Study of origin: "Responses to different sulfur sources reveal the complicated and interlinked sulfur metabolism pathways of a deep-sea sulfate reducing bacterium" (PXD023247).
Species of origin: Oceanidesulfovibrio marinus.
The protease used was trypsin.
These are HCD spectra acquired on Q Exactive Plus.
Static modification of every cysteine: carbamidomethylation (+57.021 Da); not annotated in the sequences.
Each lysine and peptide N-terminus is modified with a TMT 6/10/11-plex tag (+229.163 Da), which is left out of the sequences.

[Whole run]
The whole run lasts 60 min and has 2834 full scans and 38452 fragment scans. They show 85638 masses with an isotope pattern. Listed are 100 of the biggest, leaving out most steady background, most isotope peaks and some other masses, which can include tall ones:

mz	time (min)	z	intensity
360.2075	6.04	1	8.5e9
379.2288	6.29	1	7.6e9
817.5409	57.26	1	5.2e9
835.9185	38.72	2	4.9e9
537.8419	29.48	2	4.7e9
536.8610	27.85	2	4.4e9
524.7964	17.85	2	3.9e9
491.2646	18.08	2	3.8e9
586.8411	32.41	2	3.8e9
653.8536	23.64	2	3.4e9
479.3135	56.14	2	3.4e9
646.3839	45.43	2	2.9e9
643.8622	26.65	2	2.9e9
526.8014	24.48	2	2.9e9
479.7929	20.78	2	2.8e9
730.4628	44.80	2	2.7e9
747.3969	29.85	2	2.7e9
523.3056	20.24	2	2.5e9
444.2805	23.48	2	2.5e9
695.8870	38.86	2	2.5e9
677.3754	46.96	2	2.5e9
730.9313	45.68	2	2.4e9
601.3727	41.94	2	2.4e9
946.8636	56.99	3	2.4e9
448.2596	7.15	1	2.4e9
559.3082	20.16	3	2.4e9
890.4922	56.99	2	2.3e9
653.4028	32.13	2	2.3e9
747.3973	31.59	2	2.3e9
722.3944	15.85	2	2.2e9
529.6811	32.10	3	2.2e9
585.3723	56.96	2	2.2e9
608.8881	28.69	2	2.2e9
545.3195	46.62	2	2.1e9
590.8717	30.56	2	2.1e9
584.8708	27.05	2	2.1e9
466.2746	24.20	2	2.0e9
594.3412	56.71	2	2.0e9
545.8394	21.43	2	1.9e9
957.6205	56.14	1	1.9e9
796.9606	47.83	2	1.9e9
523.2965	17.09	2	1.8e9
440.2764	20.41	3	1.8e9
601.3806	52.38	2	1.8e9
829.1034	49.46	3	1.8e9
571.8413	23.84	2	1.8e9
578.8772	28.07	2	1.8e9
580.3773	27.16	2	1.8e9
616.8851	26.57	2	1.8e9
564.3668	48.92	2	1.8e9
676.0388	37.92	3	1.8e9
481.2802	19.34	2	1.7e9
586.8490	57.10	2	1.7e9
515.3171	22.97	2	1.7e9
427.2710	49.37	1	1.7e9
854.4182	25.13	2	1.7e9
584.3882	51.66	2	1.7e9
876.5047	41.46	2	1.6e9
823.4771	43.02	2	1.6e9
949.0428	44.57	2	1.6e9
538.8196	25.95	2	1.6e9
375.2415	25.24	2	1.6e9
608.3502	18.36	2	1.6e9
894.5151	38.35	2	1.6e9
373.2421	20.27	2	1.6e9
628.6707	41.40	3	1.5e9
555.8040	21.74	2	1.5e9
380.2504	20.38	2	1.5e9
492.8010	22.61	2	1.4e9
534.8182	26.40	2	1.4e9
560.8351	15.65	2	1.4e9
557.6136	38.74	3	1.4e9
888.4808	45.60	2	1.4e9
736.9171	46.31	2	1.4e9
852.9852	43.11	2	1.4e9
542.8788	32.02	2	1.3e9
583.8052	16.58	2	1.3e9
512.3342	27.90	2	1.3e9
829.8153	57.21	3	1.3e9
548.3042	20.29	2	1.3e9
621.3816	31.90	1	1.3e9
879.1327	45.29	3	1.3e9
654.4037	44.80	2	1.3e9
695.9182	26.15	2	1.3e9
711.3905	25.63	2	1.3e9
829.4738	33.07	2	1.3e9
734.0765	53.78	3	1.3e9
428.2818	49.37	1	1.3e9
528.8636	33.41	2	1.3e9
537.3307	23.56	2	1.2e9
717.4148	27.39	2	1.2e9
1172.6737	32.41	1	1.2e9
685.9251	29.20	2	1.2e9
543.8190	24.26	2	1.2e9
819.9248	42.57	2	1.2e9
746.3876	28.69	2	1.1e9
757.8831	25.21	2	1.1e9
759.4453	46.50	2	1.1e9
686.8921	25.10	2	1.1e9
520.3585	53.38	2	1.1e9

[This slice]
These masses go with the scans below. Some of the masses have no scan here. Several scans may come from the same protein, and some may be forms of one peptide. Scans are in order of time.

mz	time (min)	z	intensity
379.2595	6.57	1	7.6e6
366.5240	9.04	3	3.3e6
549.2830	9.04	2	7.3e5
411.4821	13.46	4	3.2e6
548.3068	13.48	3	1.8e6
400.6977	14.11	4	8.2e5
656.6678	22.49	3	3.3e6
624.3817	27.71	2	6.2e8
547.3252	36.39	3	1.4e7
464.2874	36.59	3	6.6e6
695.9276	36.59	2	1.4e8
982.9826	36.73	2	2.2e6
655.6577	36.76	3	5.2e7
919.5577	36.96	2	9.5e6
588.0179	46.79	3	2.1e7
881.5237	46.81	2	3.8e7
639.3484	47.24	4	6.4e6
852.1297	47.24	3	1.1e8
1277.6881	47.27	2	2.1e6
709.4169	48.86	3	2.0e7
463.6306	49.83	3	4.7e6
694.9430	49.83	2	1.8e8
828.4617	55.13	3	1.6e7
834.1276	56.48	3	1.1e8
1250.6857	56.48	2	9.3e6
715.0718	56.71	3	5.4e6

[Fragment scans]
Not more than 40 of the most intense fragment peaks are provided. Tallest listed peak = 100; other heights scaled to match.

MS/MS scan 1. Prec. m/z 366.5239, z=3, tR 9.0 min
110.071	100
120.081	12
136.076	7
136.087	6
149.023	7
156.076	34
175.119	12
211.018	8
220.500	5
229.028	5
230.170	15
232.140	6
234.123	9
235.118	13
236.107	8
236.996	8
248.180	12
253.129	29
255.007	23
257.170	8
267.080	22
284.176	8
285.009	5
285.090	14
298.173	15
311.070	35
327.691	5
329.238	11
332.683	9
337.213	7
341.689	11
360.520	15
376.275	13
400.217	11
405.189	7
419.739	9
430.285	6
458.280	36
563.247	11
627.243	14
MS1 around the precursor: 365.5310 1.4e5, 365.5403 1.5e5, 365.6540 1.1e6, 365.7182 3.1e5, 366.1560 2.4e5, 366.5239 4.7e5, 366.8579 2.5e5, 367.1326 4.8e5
Best hit: VEHSYPH
P(correct): 0.99
Source protein: Isoleucine--tRNA ligase (ileS, A0A6P1ZMJ1)
Ions assigned:
ion	m/z
Imm-H	110.071
Imm-Y	136.076
y1	156.076
cleaved tag	230.170
y2-H2O	235.118
y2	253.129
b3 2+	298.173
b1	329.238
b4-H2O 2+	332.683
b4 2+	341.689
precursor-H2O 3+	360.520
a2	430.285
b2	458.280

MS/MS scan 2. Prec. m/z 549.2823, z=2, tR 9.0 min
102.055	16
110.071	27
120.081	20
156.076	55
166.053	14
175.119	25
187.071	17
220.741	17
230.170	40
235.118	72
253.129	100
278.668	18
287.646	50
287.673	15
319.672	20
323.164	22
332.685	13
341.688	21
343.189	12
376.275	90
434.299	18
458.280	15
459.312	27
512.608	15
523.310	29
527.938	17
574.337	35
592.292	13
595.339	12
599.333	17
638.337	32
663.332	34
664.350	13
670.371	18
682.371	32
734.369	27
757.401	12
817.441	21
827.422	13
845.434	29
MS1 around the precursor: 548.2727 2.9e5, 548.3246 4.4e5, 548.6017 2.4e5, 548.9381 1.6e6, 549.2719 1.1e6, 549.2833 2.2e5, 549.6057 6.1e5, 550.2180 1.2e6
Same neutral mass as scan 1, at another charge and at about the same time. The peaks in common include scan 1's b2, b4 2+, y1 and y2.
Best hit: VEHSYPH
P(correct): 0.98
Source protein: Isoleucine--tRNA ligase (ileS, A0A6P1ZMJ1)
Ions assigned:
ion	m/z
Imm-E	102.055
Imm-H	110.071
y1	156.076
cleaved tag	230.170
y2-H2O	235.118
y2	253.129
b4-H2O 2+	332.685
b4 2+	341.688
b2	458.280
b3	595.339
b4	682.371
a5	817.441
b5-H2O	827.422
b5	845.434

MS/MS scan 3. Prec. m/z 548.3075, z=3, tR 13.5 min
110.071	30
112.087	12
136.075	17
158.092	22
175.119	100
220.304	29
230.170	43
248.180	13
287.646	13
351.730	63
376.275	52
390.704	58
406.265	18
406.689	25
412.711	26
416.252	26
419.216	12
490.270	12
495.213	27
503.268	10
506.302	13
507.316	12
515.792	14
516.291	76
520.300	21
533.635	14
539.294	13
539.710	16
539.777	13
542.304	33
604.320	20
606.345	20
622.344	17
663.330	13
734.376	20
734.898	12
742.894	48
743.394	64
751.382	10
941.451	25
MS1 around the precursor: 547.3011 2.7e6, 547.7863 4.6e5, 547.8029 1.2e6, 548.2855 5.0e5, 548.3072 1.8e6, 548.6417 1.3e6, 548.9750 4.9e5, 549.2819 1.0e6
Best hit: KDEAHTAWAR
P(correct): 0.99
Source protein: Glycosyltransferase family 2 protein (E8L03_01170, A0ABX6NDF1)
Ions assigned:
ion	m/z
Imm-H	110.071
Imm-R-NH3	112.087
y1-NH3	158.092
y1	175.119
cleaved tag	230.170
b2 2+	351.730
b3 2+	416.252
y4	503.268
b5 2+	520.300
precursor-H2O 3+	542.304
y5	604.320
b7 2+	606.345
b9 2+	734.898
y8	941.451

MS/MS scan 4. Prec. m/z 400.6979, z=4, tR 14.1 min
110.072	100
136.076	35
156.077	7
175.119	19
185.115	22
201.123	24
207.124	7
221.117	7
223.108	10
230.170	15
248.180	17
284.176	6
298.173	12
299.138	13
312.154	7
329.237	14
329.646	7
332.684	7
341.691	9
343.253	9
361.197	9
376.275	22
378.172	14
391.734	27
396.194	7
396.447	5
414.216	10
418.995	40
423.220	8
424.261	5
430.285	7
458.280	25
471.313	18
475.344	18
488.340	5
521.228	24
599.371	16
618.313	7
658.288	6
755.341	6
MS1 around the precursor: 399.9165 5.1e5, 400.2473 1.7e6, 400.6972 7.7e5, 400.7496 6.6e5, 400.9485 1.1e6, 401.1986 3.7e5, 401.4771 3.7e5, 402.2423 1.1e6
Relative to scan 2, this peptide measures about 502.21 Da heavier. The peaks in common include scan 2's b2 and b4 2+. Shifted by that mass: scan 2's y1 to 658.288 (y4 here), y2 to 755.341 (y5 here).
Best hit: VEHSYPHCWR
P(correct): 0.99
Source protein: Isoleucine--tRNA ligase (ileS, A0A6P1ZMJ1)
Ions assigned:
ion	m/z
Imm-H	110.072
Imm-Y	136.076
y1	175.119
cleaved tag	230.170
b3 2+	298.173
b1	329.237
y4 2+	329.646
b4-H2O 2+	332.684
b4 2+	341.691
y2	361.197
y5 2+	378.172
precursor-H2O 4+	396.194
precursor-H2O 4+ iso1	396.447
b5-H2O 2+	414.216
b5 2+	423.220
a2	430.285
b2	458.280
y3	521.228
y4	658.288
y5	755.341

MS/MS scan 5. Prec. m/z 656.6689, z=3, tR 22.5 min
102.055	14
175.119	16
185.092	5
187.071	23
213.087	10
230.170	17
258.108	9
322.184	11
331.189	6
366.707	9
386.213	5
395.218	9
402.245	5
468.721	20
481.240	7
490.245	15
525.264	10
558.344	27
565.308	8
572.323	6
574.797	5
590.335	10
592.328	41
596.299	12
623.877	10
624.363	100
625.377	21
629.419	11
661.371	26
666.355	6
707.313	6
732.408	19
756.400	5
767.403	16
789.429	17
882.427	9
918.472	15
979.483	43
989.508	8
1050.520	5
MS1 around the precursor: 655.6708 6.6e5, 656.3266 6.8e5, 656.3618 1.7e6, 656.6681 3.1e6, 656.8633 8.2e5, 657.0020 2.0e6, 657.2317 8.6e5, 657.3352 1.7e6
Best hit: ASTTAAGEAPDTTYLNR
P(correct): 0.99
Source protein: Glycosyltransferase family 2 protein (E8L03_01170, A0ABX6NDF1)
Ions assigned:
ion	m/z
Imm-E	102.055
y1	175.119
cleaved tag	230.170
internal AGE	258.108
y3	402.245
y8-H2O 2+	481.240
y8 2+	490.245
y4	565.308
b4-H2O	572.323
b4	590.335
b5	661.371
y5	666.355
b6	732.408
y6	767.403
b7	789.429
y7	882.427
b8	918.472
y8	979.483
b9	989.508
y9	1050.520

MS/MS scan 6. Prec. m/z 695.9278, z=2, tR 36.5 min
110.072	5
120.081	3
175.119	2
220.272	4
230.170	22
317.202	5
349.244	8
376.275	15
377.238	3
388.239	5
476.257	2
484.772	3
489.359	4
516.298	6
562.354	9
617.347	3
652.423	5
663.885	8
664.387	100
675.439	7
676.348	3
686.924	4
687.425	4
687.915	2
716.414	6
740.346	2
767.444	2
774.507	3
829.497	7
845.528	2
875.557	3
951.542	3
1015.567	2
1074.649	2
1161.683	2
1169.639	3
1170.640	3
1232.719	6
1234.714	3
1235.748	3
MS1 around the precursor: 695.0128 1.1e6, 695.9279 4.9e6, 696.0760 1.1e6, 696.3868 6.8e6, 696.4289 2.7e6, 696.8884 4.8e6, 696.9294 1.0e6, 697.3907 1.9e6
Best hit: SAQTVLWK
P(correct): 0.99
Source protein: Isoleucine--tRNA ligase (ileS, A0A6P1ZMJ1)
Ions assigned:
ion	m/z
cleaved tag	230.170
b1	317.202
y1	376.275
b2	388.239
b3	516.298
y2	562.354
b4	617.347
y3	675.439
precursor-H2O 2+	686.924
precursor-H2O 2+ iso1	687.425
b5	716.414
y4	774.507
b6	829.497
y5	875.557
y7	1074.649

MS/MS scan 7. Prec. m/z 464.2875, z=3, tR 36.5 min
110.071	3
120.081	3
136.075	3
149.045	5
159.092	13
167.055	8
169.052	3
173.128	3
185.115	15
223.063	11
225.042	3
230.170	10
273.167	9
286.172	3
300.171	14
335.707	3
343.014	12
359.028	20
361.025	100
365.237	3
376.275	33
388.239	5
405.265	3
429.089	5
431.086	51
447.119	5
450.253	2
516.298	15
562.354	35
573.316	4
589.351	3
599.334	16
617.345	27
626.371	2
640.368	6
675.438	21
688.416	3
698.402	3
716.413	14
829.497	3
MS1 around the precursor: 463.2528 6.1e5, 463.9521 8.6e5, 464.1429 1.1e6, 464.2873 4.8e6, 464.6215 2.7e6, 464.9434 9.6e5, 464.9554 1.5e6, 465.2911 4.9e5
The same neutral mass as scan 6, at another charge and at about the same time. Recurring here: that scan's b2, b3, b4, b5, b6, y1, y2 and y3.
Best hit: SAQTVLWK
P(correct): 0.99
Source protein: Isoleucine--tRNA ligase (ileS, A0A6P1ZMJ1)
Ions assigned:
ion	m/z
Imm-W	159.092
cleaved tag	230.170
y2-NH3 2+	273.167
y1	376.275
b2	388.239
b3	516.298
y2	562.354
a4	589.351
b4-H2O	599.334
b4	617.345
y3	675.438
a5	688.416
b5-H2O	698.402
b5	716.413
b6	829.497

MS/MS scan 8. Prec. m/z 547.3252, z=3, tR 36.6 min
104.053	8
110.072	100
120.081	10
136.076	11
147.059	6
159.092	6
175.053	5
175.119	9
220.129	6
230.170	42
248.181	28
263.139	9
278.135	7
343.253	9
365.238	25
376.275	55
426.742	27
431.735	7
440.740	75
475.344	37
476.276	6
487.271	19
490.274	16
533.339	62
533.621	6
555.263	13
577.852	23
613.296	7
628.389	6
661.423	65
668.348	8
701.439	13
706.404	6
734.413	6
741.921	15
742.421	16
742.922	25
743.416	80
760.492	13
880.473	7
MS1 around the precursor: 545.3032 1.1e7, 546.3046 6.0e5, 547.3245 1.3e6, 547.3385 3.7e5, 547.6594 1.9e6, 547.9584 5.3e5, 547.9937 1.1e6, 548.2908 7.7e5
Best hit: ELGVN(deam)HVWVK
P(correct): 0.98
Source protein: TrkA family potassium uptake protein (DQK91_08465, A0A6P1ZL08)
Ions assigned:
ion	m/z
Imm-H	110.072
Imm-W	159.092
cleaved tag	230.170
y1	376.275
b6-H2O 2+	431.735
b6 2+	440.740
y2	475.344
b7 2+	490.274
b4	628.389
y3	661.423
b5	743.416
y4	760.492
b6	880.473

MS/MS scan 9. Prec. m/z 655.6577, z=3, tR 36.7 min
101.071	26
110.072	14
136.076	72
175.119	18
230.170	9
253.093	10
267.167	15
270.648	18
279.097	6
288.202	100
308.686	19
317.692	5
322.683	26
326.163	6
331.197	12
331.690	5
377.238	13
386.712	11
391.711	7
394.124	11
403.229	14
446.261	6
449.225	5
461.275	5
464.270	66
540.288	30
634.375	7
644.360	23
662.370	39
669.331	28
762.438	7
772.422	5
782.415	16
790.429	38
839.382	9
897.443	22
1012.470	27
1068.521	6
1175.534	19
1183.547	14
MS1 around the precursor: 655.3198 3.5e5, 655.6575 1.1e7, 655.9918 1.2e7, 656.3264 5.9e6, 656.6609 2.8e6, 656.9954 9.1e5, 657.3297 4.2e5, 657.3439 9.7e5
Best hit: FSPTQYDDLEHDLR
P(correct): 0.99
Source protein: Glycosyltransferase family 2 protein (E8L03_01170, A0ABX6NDF1)
Ions assigned:
ion	m/z
Imm-Q	101.071
Imm-H	110.072
Imm-Y	136.076
y1	175.119
cleaved tag	230.170
internal HD	253.093
y4 2+	270.648
internal YD	279.097
y2	288.202
y5-H2O 2+	326.163
b1	377.238
y6 2+	391.711
internal YDD	394.124
y3	403.229
b2-H2O	446.261
y7 2+	449.225
b2	464.270
y4	540.288
a4	634.375
b4-H2O	644.360
b4	662.370
y5	669.331
a5	762.438
b5-H2O	772.422
y6	782.415
b5	790.429
b12 2+	839.382
y7	897.443
y8	1012.470
b7	1068.521
y9	1175.534
b8	1183.547

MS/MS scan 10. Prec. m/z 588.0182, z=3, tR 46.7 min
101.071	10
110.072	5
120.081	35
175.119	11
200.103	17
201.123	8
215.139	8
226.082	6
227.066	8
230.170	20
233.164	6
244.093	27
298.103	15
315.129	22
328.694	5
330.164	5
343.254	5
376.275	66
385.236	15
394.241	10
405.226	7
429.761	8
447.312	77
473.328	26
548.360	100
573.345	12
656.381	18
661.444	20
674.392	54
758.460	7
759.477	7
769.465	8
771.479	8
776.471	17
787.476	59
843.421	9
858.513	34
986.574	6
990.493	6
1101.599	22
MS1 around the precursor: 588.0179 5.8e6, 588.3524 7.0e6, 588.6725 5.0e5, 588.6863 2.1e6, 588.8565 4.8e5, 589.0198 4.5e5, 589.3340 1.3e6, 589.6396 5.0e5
Best hit: LTETLAQDLTAK
P(correct): 0.99
Source protein: Glycosyltransferase family 2 protein (E8L03_01170, A0ABX6NDF1)
Ions assigned:
ion	m/z
Imm-Q	101.071
internal AQ	200.103
internal TL	215.139
cleaved tag	230.170
internal QD	244.093
internal AQD	315.129
internal DLT	330.164
b1	343.254
y1	376.275
y2	447.312
y3	548.360
b3	573.345
b4-H2O	656.381
y4	661.444
b4	674.392
y5-H2O	758.460
a5	759.477
b5-H2O	769.465
y5	776.471
b5	787.476
b6	858.513
b7	986.574
b8	1101.599

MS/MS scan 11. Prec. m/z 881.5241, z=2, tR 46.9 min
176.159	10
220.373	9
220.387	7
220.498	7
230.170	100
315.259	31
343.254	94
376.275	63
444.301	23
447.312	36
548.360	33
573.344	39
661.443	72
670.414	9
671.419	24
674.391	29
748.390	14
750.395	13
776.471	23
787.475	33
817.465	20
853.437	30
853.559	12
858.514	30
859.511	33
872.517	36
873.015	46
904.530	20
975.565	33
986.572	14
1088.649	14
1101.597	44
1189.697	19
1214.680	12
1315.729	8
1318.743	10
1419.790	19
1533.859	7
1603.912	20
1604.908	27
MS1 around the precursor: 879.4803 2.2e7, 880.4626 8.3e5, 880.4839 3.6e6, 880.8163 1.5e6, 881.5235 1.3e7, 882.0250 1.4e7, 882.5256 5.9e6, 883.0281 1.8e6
Same neutral mass as scan 10, in a different charge state and at about the same time. Recurring here: scan 10's b6, b7, b8, y1, y2, y3, y4 and y5.
Best hit: LTETLAQDLTAK
P(correct): 0.99
Source protein: Glycosyltransferase family 2 protein (E8L03_01170, A0ABX6NDF1)
Ions assigned:
ion	m/z
cleaved tag	230.170
a1	315.259
b1	343.254
y1	376.275
b2	444.301
y2	447.312
y3	548.360
b3	573.344
y4	661.443
b4	674.391
y5	776.471
b5	787.475
b6	858.514
b6 iso1	859.511
precursor-H2O 2+	872.517
precursor-NH3 2+	873.015
y6	904.530
y7	975.565
b7	986.572
y8	1088.649
b8	1101.597
y9	1189.697
b9	1214.680
b10	1315.729
y10	1318.743
y11	1419.790

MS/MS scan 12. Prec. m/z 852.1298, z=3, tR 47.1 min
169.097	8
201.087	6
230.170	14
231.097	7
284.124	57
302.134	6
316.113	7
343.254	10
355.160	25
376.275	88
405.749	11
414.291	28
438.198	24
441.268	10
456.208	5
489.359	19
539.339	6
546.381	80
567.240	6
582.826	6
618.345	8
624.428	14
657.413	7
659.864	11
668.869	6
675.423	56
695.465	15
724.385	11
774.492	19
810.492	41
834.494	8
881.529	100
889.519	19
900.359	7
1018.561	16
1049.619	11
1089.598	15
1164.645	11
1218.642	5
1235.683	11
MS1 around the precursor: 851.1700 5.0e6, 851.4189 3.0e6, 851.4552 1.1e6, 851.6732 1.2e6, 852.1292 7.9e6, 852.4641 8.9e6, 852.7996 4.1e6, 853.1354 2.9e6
Best hit: LAPLADAPADATEAEDVEGLK
P(correct): 0.99
Source protein: Isoleucine--tRNA ligase (ileS, A0A6P1ZMJ1)
Ions assigned:
ion	m/z
internal AP	169.097
internal EA	201.087
cleaved tag	230.170
internal TE	231.097
internal DAP	284.124
internal ATE	302.134
internal AED	316.113
b1	343.254
internal ADAP	355.160
y1	376.275
b2	414.291
internal PADAT	456.208
y2	489.359
y3	546.381
b4	624.428
y4-H2O	657.413
y4	675.423
b5	695.465
y5	774.492
b6	810.492
b7	881.529
y6	889.519
y7	1018.561
b9	1049.619
y8	1089.598
b10	1164.645
y9	1218.642
b11	1235.683

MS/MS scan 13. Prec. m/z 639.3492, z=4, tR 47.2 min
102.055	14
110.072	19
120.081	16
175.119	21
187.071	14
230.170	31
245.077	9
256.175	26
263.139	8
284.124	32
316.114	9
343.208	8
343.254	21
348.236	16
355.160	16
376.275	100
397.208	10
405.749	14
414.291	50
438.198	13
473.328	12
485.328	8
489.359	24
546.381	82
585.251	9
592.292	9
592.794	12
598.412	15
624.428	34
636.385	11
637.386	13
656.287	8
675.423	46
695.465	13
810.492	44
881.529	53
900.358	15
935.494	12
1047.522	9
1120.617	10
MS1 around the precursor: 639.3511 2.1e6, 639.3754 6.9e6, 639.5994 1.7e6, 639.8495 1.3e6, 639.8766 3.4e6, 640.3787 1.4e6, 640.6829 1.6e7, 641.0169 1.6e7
The same neutral mass as scan 12, at another charge and at about the same time. Shared peaks include scan 12's b4, b5, b6, b7, y1, y2, y3 and y4.
Best hit: LAPLADAPADATEAEDVEGLK
P(correct): 0.99
Source protein: Isoleucine--tRNA ligase (ileS, A0A6P1ZMJ1)
Ions assigned:
ion	m/z
Imm-E	102.055
internal AD	187.071
cleaved tag	230.170
internal ED	245.077
internal DAP	284.124
internal AED	316.114
b1	343.254
internal ADAP	355.160
y1	376.275
internal PLAD	397.208
b2	414.291
y2	489.359
y3	546.381
internal PADATE	585.251
b4	624.428
y4	675.423
b5	695.465
b6	810.492
b7	881.529

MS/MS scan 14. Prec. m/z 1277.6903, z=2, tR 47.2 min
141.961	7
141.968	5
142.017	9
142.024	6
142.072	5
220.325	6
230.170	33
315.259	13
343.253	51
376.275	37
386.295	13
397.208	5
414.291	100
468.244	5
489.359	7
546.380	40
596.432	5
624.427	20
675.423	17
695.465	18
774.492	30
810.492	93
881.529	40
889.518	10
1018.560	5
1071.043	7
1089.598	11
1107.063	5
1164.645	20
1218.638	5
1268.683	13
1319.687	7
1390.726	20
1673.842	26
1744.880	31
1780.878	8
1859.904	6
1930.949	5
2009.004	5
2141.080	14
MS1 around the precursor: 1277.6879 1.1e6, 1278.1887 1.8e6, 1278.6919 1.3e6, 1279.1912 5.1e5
Same neutral mass as scan 12, at another charge and at about the same time. The peaks in common include scan 12's y2, y3, y4, y5, y6, y7, y8 and y9.
Best hit: LAPLADAPADATEAEDVEGLK
P(correct): 0.99
Source protein: Isoleucine--tRNA ligase (ileS, A0A6P1ZMJ1)
Ions assigned:
ion	m/z
cleaved tag	230.170
a1	315.259
b1	343.253
y1	376.275
a2	386.295
internal PLAD	397.208
b2	414.291
internal PLADA	468.244
y2	489.359
y3	546.380
a4	596.432
b4	624.427
y4	675.423
b5	695.465
y5	774.492
b6	810.492
b7	881.529
y6	889.518
y7	1018.560
y19 2+	1071.043
y8	1089.598
b10	1164.645
y9	1218.638
precursor-H2O 2+	1268.683
y10	1319.687
y11	1390.726
y14	1673.842
y15	1744.880
b16	1780.878
y16	1859.904
y17	1930.949
b18	2009.004
y19	2141.080

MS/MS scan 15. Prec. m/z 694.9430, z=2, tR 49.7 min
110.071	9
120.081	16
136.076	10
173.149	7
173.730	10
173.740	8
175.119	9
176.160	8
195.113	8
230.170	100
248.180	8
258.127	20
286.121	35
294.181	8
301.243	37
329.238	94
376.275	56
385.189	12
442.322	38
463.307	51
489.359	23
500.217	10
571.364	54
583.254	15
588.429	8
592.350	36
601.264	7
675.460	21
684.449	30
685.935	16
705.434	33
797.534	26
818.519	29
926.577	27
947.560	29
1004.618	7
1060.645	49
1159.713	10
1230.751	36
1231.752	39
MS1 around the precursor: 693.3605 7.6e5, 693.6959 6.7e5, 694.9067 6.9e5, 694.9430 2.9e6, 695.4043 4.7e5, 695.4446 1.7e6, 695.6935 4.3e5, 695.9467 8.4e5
Best hit: VIELLESK
P(correct): 0.99
Source protein: Isoleucine--tRNA ligase (ileS, A0A6P1ZMJ1)
Ions assigned:
ion	m/z
cleaved tag	230.170
a1	301.243
b1	329.238
y1	376.275
b2	442.322
y2	463.307
b3	571.364
y3	592.350
b4	684.449
precursor-H2O 2+	685.935
y4	705.434
b5	797.534
y5	818.519
b6	926.577
y6	947.560
y7	1060.645

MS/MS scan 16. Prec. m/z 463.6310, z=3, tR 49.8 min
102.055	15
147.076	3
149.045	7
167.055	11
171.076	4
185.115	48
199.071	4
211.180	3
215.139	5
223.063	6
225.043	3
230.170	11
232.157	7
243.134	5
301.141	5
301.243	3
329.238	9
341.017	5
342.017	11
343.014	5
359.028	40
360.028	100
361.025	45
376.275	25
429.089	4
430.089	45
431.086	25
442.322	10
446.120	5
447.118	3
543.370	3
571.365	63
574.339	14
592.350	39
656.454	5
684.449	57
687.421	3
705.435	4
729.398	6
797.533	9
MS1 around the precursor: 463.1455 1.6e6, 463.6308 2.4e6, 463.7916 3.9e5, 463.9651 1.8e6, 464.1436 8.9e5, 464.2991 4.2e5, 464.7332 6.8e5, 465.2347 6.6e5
Same neutral mass as scan 15, in a different charge state and at about the same time. Shared peaks include scan 15's b1, b2, b3, b4, b5, y1, y3 and y4.
Best hit: VIELLESK
P(correct): 0.99
Source protein: Isoleucine--tRNA ligase (ileS, A0A6P1ZMJ1)
Ions assigned:
ion	m/z
Imm-E	102.055
cleaved tag	230.170
y2 2+	232.157
a1	301.243
b1	329.238
y1	376.275
b2	442.322
a3	543.370
b3	571.365
y3-H2O	574.339
y3	592.350
a4	656.454
b4	684.449
y4-H2O	687.421
y4	705.435
b5	797.533

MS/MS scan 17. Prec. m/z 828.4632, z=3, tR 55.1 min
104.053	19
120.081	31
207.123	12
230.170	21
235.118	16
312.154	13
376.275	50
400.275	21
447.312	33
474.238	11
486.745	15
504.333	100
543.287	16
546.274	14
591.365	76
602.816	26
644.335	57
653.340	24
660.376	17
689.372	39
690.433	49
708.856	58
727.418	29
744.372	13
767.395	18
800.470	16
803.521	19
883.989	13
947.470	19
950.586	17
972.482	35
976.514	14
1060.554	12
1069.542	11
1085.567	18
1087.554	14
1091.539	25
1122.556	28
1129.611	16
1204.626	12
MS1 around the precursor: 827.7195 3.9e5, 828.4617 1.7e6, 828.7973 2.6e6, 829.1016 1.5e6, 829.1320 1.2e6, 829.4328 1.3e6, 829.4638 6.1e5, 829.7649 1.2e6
Best hit: STLESTGADLTEVFIVSGAK
P(correct): 0.99
Source protein: Isoleucine--tRNA ligase (ileS, A0A6P1ZMJ1)
Ions assigned:
ion	m/z
Imm-F	120.081
cleaved tag	230.170
y1	376.275
y2	447.312
y3	504.333
y4	591.365
b4	660.376
y5	690.433
y6	803.521
y7	950.586
b8	976.514
b9	1091.539
b10	1204.626

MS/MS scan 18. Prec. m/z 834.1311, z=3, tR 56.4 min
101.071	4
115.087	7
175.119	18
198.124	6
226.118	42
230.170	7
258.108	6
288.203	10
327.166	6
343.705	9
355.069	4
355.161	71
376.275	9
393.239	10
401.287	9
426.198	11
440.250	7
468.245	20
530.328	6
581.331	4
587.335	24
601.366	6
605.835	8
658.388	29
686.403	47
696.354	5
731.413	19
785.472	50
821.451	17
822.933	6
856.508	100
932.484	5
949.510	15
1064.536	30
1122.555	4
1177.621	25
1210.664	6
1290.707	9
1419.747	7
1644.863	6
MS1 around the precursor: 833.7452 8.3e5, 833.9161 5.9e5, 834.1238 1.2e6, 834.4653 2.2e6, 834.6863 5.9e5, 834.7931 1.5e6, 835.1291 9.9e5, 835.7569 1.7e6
Best hit: SVGNVVAPQEIIDQYGAEILR
P(correct): 0.90
Source protein: Isoleucine--tRNA ligase (ileS, A0A6P1ZMJ1)
Ions assigned:
ion	m/z
Imm-Q	101.071
y1	175.119
internal PQ-CO	198.124
internal PQ	226.118
cleaved tag	230.170
internal QE	258.108
y2	288.203
internal PQE	355.161
y3	401.287
internal APQE	426.198
internal PQEI	468.245
y4	530.328
internal PQEII	581.331
b4	587.335
y5	601.366
y6	658.388
b5	686.403
internal PQEIID	696.354
b6	785.472
y7	821.451
y14 2+	822.933
b7	856.508
y8-NH3	932.484
y8	949.510
y9	1064.536
y10	1177.621
b10	1210.664
y11	1290.707
y12	1419.747
y14	1644.863

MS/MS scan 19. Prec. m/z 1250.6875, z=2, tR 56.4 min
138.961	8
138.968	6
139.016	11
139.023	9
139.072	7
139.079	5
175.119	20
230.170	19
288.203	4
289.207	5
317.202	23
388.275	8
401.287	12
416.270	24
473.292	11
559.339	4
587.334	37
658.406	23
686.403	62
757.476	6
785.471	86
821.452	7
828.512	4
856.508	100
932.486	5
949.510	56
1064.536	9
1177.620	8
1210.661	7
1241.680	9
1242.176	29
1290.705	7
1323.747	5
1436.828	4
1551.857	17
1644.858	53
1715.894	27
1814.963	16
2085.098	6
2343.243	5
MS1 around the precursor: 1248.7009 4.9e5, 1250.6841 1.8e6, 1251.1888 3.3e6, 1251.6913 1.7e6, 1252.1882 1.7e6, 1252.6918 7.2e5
Same neutral mass as scan 18, at another charge and at about the same time. Shared peaks include that scan's y2, y3, y7, y8, y9, y10, y11 and y14.
Best hit: SVGNVVAPQEIIDQYGAEILR
P(correct): 0.99
Source protein: Isoleucine--tRNA ligase (ileS, A0A6P1ZMJ1)
Ions assigned:
ion	m/z
y1	175.119
cleaved tag	230.170
y2	288.203
a1	289.207
b1	317.202
a2	388.275
y3	401.287
b2	416.270
b3	473.292
a4	559.339
b4	587.334
a5	658.406
b5	686.403
a6	757.476
b6	785.471
y7	821.452
a7	828.512
b7	856.508
y8-NH3	932.486
y8	949.510
y9	1064.536
y10	1177.620
b10	1210.661
precursor-H2O 2+	1241.680
precursor-NH3 2+	1242.176
y11	1290.705
b11	1323.747
b12	1436.828
b13	1551.857
y14	1644.858
y15	1715.894
y16	1814.963
y19	2085.098

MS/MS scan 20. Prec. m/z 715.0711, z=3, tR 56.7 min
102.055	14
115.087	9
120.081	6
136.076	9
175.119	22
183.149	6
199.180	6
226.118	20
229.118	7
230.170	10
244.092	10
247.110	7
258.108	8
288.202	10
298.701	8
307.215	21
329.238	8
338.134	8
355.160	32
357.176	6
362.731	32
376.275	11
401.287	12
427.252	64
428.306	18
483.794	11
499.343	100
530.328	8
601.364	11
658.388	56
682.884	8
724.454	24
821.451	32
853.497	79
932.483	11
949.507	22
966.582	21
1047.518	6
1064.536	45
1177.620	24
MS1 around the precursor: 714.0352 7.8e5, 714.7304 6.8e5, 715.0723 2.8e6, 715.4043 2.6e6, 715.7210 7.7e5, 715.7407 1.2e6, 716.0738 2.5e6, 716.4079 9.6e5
Compared with scan 19, the neutral mass is about 357.17 Da lighter. Shared peaks include scan 19's y1, y2, y3, y7, y8, y9 and y10. Shifted by that mass: that scan's b5 to 329.238 (b1 here), b6 to 428.306 (b2 here), b7 to 499.343 (b3 here), b10 to 853.497 (b6 here), b11 to 966.582 (b7 here).
Best hit: VVAPQEIIDQYGAEILR
P(correct): 0.99
Source protein: Isoleucine--tRNA ligase (ileS, A0A6P1ZMJ1)
Ions assigned:
ion	m/z
Imm-E	102.055
Imm-Y	136.076
y1	175.119
internal PQ	226.118
internal ID	229.118
cleaved tag	230.170
internal DQ	244.092
internal QE	258.108
y2	288.202
b1	329.238
internal PQE	355.160
internal IDQ	357.176
y3	401.287
internal AEIL	427.252
b2	428.306
b3	499.343
y4	530.328
y5	601.364
y6	658.388
b5	724.454
y7	821.451
b6	853.497
y8-NH3	932.483
y8	949.507
b7	966.582
y9-NH3	1047.518
y9	1064.536
y10	1177.620

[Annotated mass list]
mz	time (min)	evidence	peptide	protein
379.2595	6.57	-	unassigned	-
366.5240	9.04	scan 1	VEHSYPH	ileS
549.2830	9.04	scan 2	VEHSYPH	ileS
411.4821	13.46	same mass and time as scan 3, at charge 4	KDEAHTAWAR	Glycosyltransferase family 2 protein (A0ABX6NDF1)
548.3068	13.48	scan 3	KDEAHTAWAR	Glycosyltransferase family 2 protein (A0ABX6NDF1)
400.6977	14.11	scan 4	VEHSYPHCWR	ileS
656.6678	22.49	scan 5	ASTTAAGEAPDTTYLNR	Glycosyltransferase family 2 protein (A0ABX6NDF1)
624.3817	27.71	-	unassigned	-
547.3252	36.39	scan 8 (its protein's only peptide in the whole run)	ELGVN(deam)HVWVK	TrkA family potassium uptake protein (A0A6P1ZL08) (rests on one peptide)
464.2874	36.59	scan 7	SAQTVLWK	ileS
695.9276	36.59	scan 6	SAQTVLWK	ileS
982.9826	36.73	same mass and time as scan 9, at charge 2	FSPTQYDDLEHDLR	Glycosyltransferase family 2 protein (A0ABX6NDF1)
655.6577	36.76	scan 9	FSPTQYDDLEHDLR	Glycosyltransferase family 2 protein (A0ABX6NDF1)
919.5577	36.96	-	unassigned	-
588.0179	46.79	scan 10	LTETLAQDLTAK	Glycosyltransferase family 2 protein (A0ABX6NDF1)
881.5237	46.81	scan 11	LTETLAQDLTAK	Glycosyltransferase family 2 protein (A0ABX6NDF1)
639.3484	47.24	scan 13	LAPLADAPADATEAEDVEGLK	ileS
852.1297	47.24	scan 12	LAPLADAPADATEAEDVEGLK	ileS
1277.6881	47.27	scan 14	LAPLADAPADATEAEDVEGLK	ileS
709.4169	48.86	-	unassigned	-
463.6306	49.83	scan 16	VIELLESK	ileS
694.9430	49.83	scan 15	VIELLESK	ileS
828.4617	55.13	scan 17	STLESTGADLTEVFIVSGAK	ileS
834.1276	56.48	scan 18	SVGNVVAPQEIIDQYGAEILR	ileS
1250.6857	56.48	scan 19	SVGNVVAPQEIIDQYGAEILR	ileS
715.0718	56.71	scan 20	VVAPQEIIDQYGAEILR	ileS

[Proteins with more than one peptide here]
- Scans 1, 2, 4, 6, 7, 12, 13, 14, 15, 16, 17, 18, 19 and 20: 8 peptides of Isoleucine--tRNA ligase (ileS, A0A6P1ZMJ1). These scans cover residues 385-392, 401-410, 619-639, 759-766 and 862-902 of its 949 residues.
- Scans 3, 5, 9, 10 and 11: 4 peptides of Glycosyltransferase family 2 protein (E8L03_01170, A0ABX6NDF1). These scans cover residues 94-110, 216-225, 468-481 and 540-551 of its 563 residues.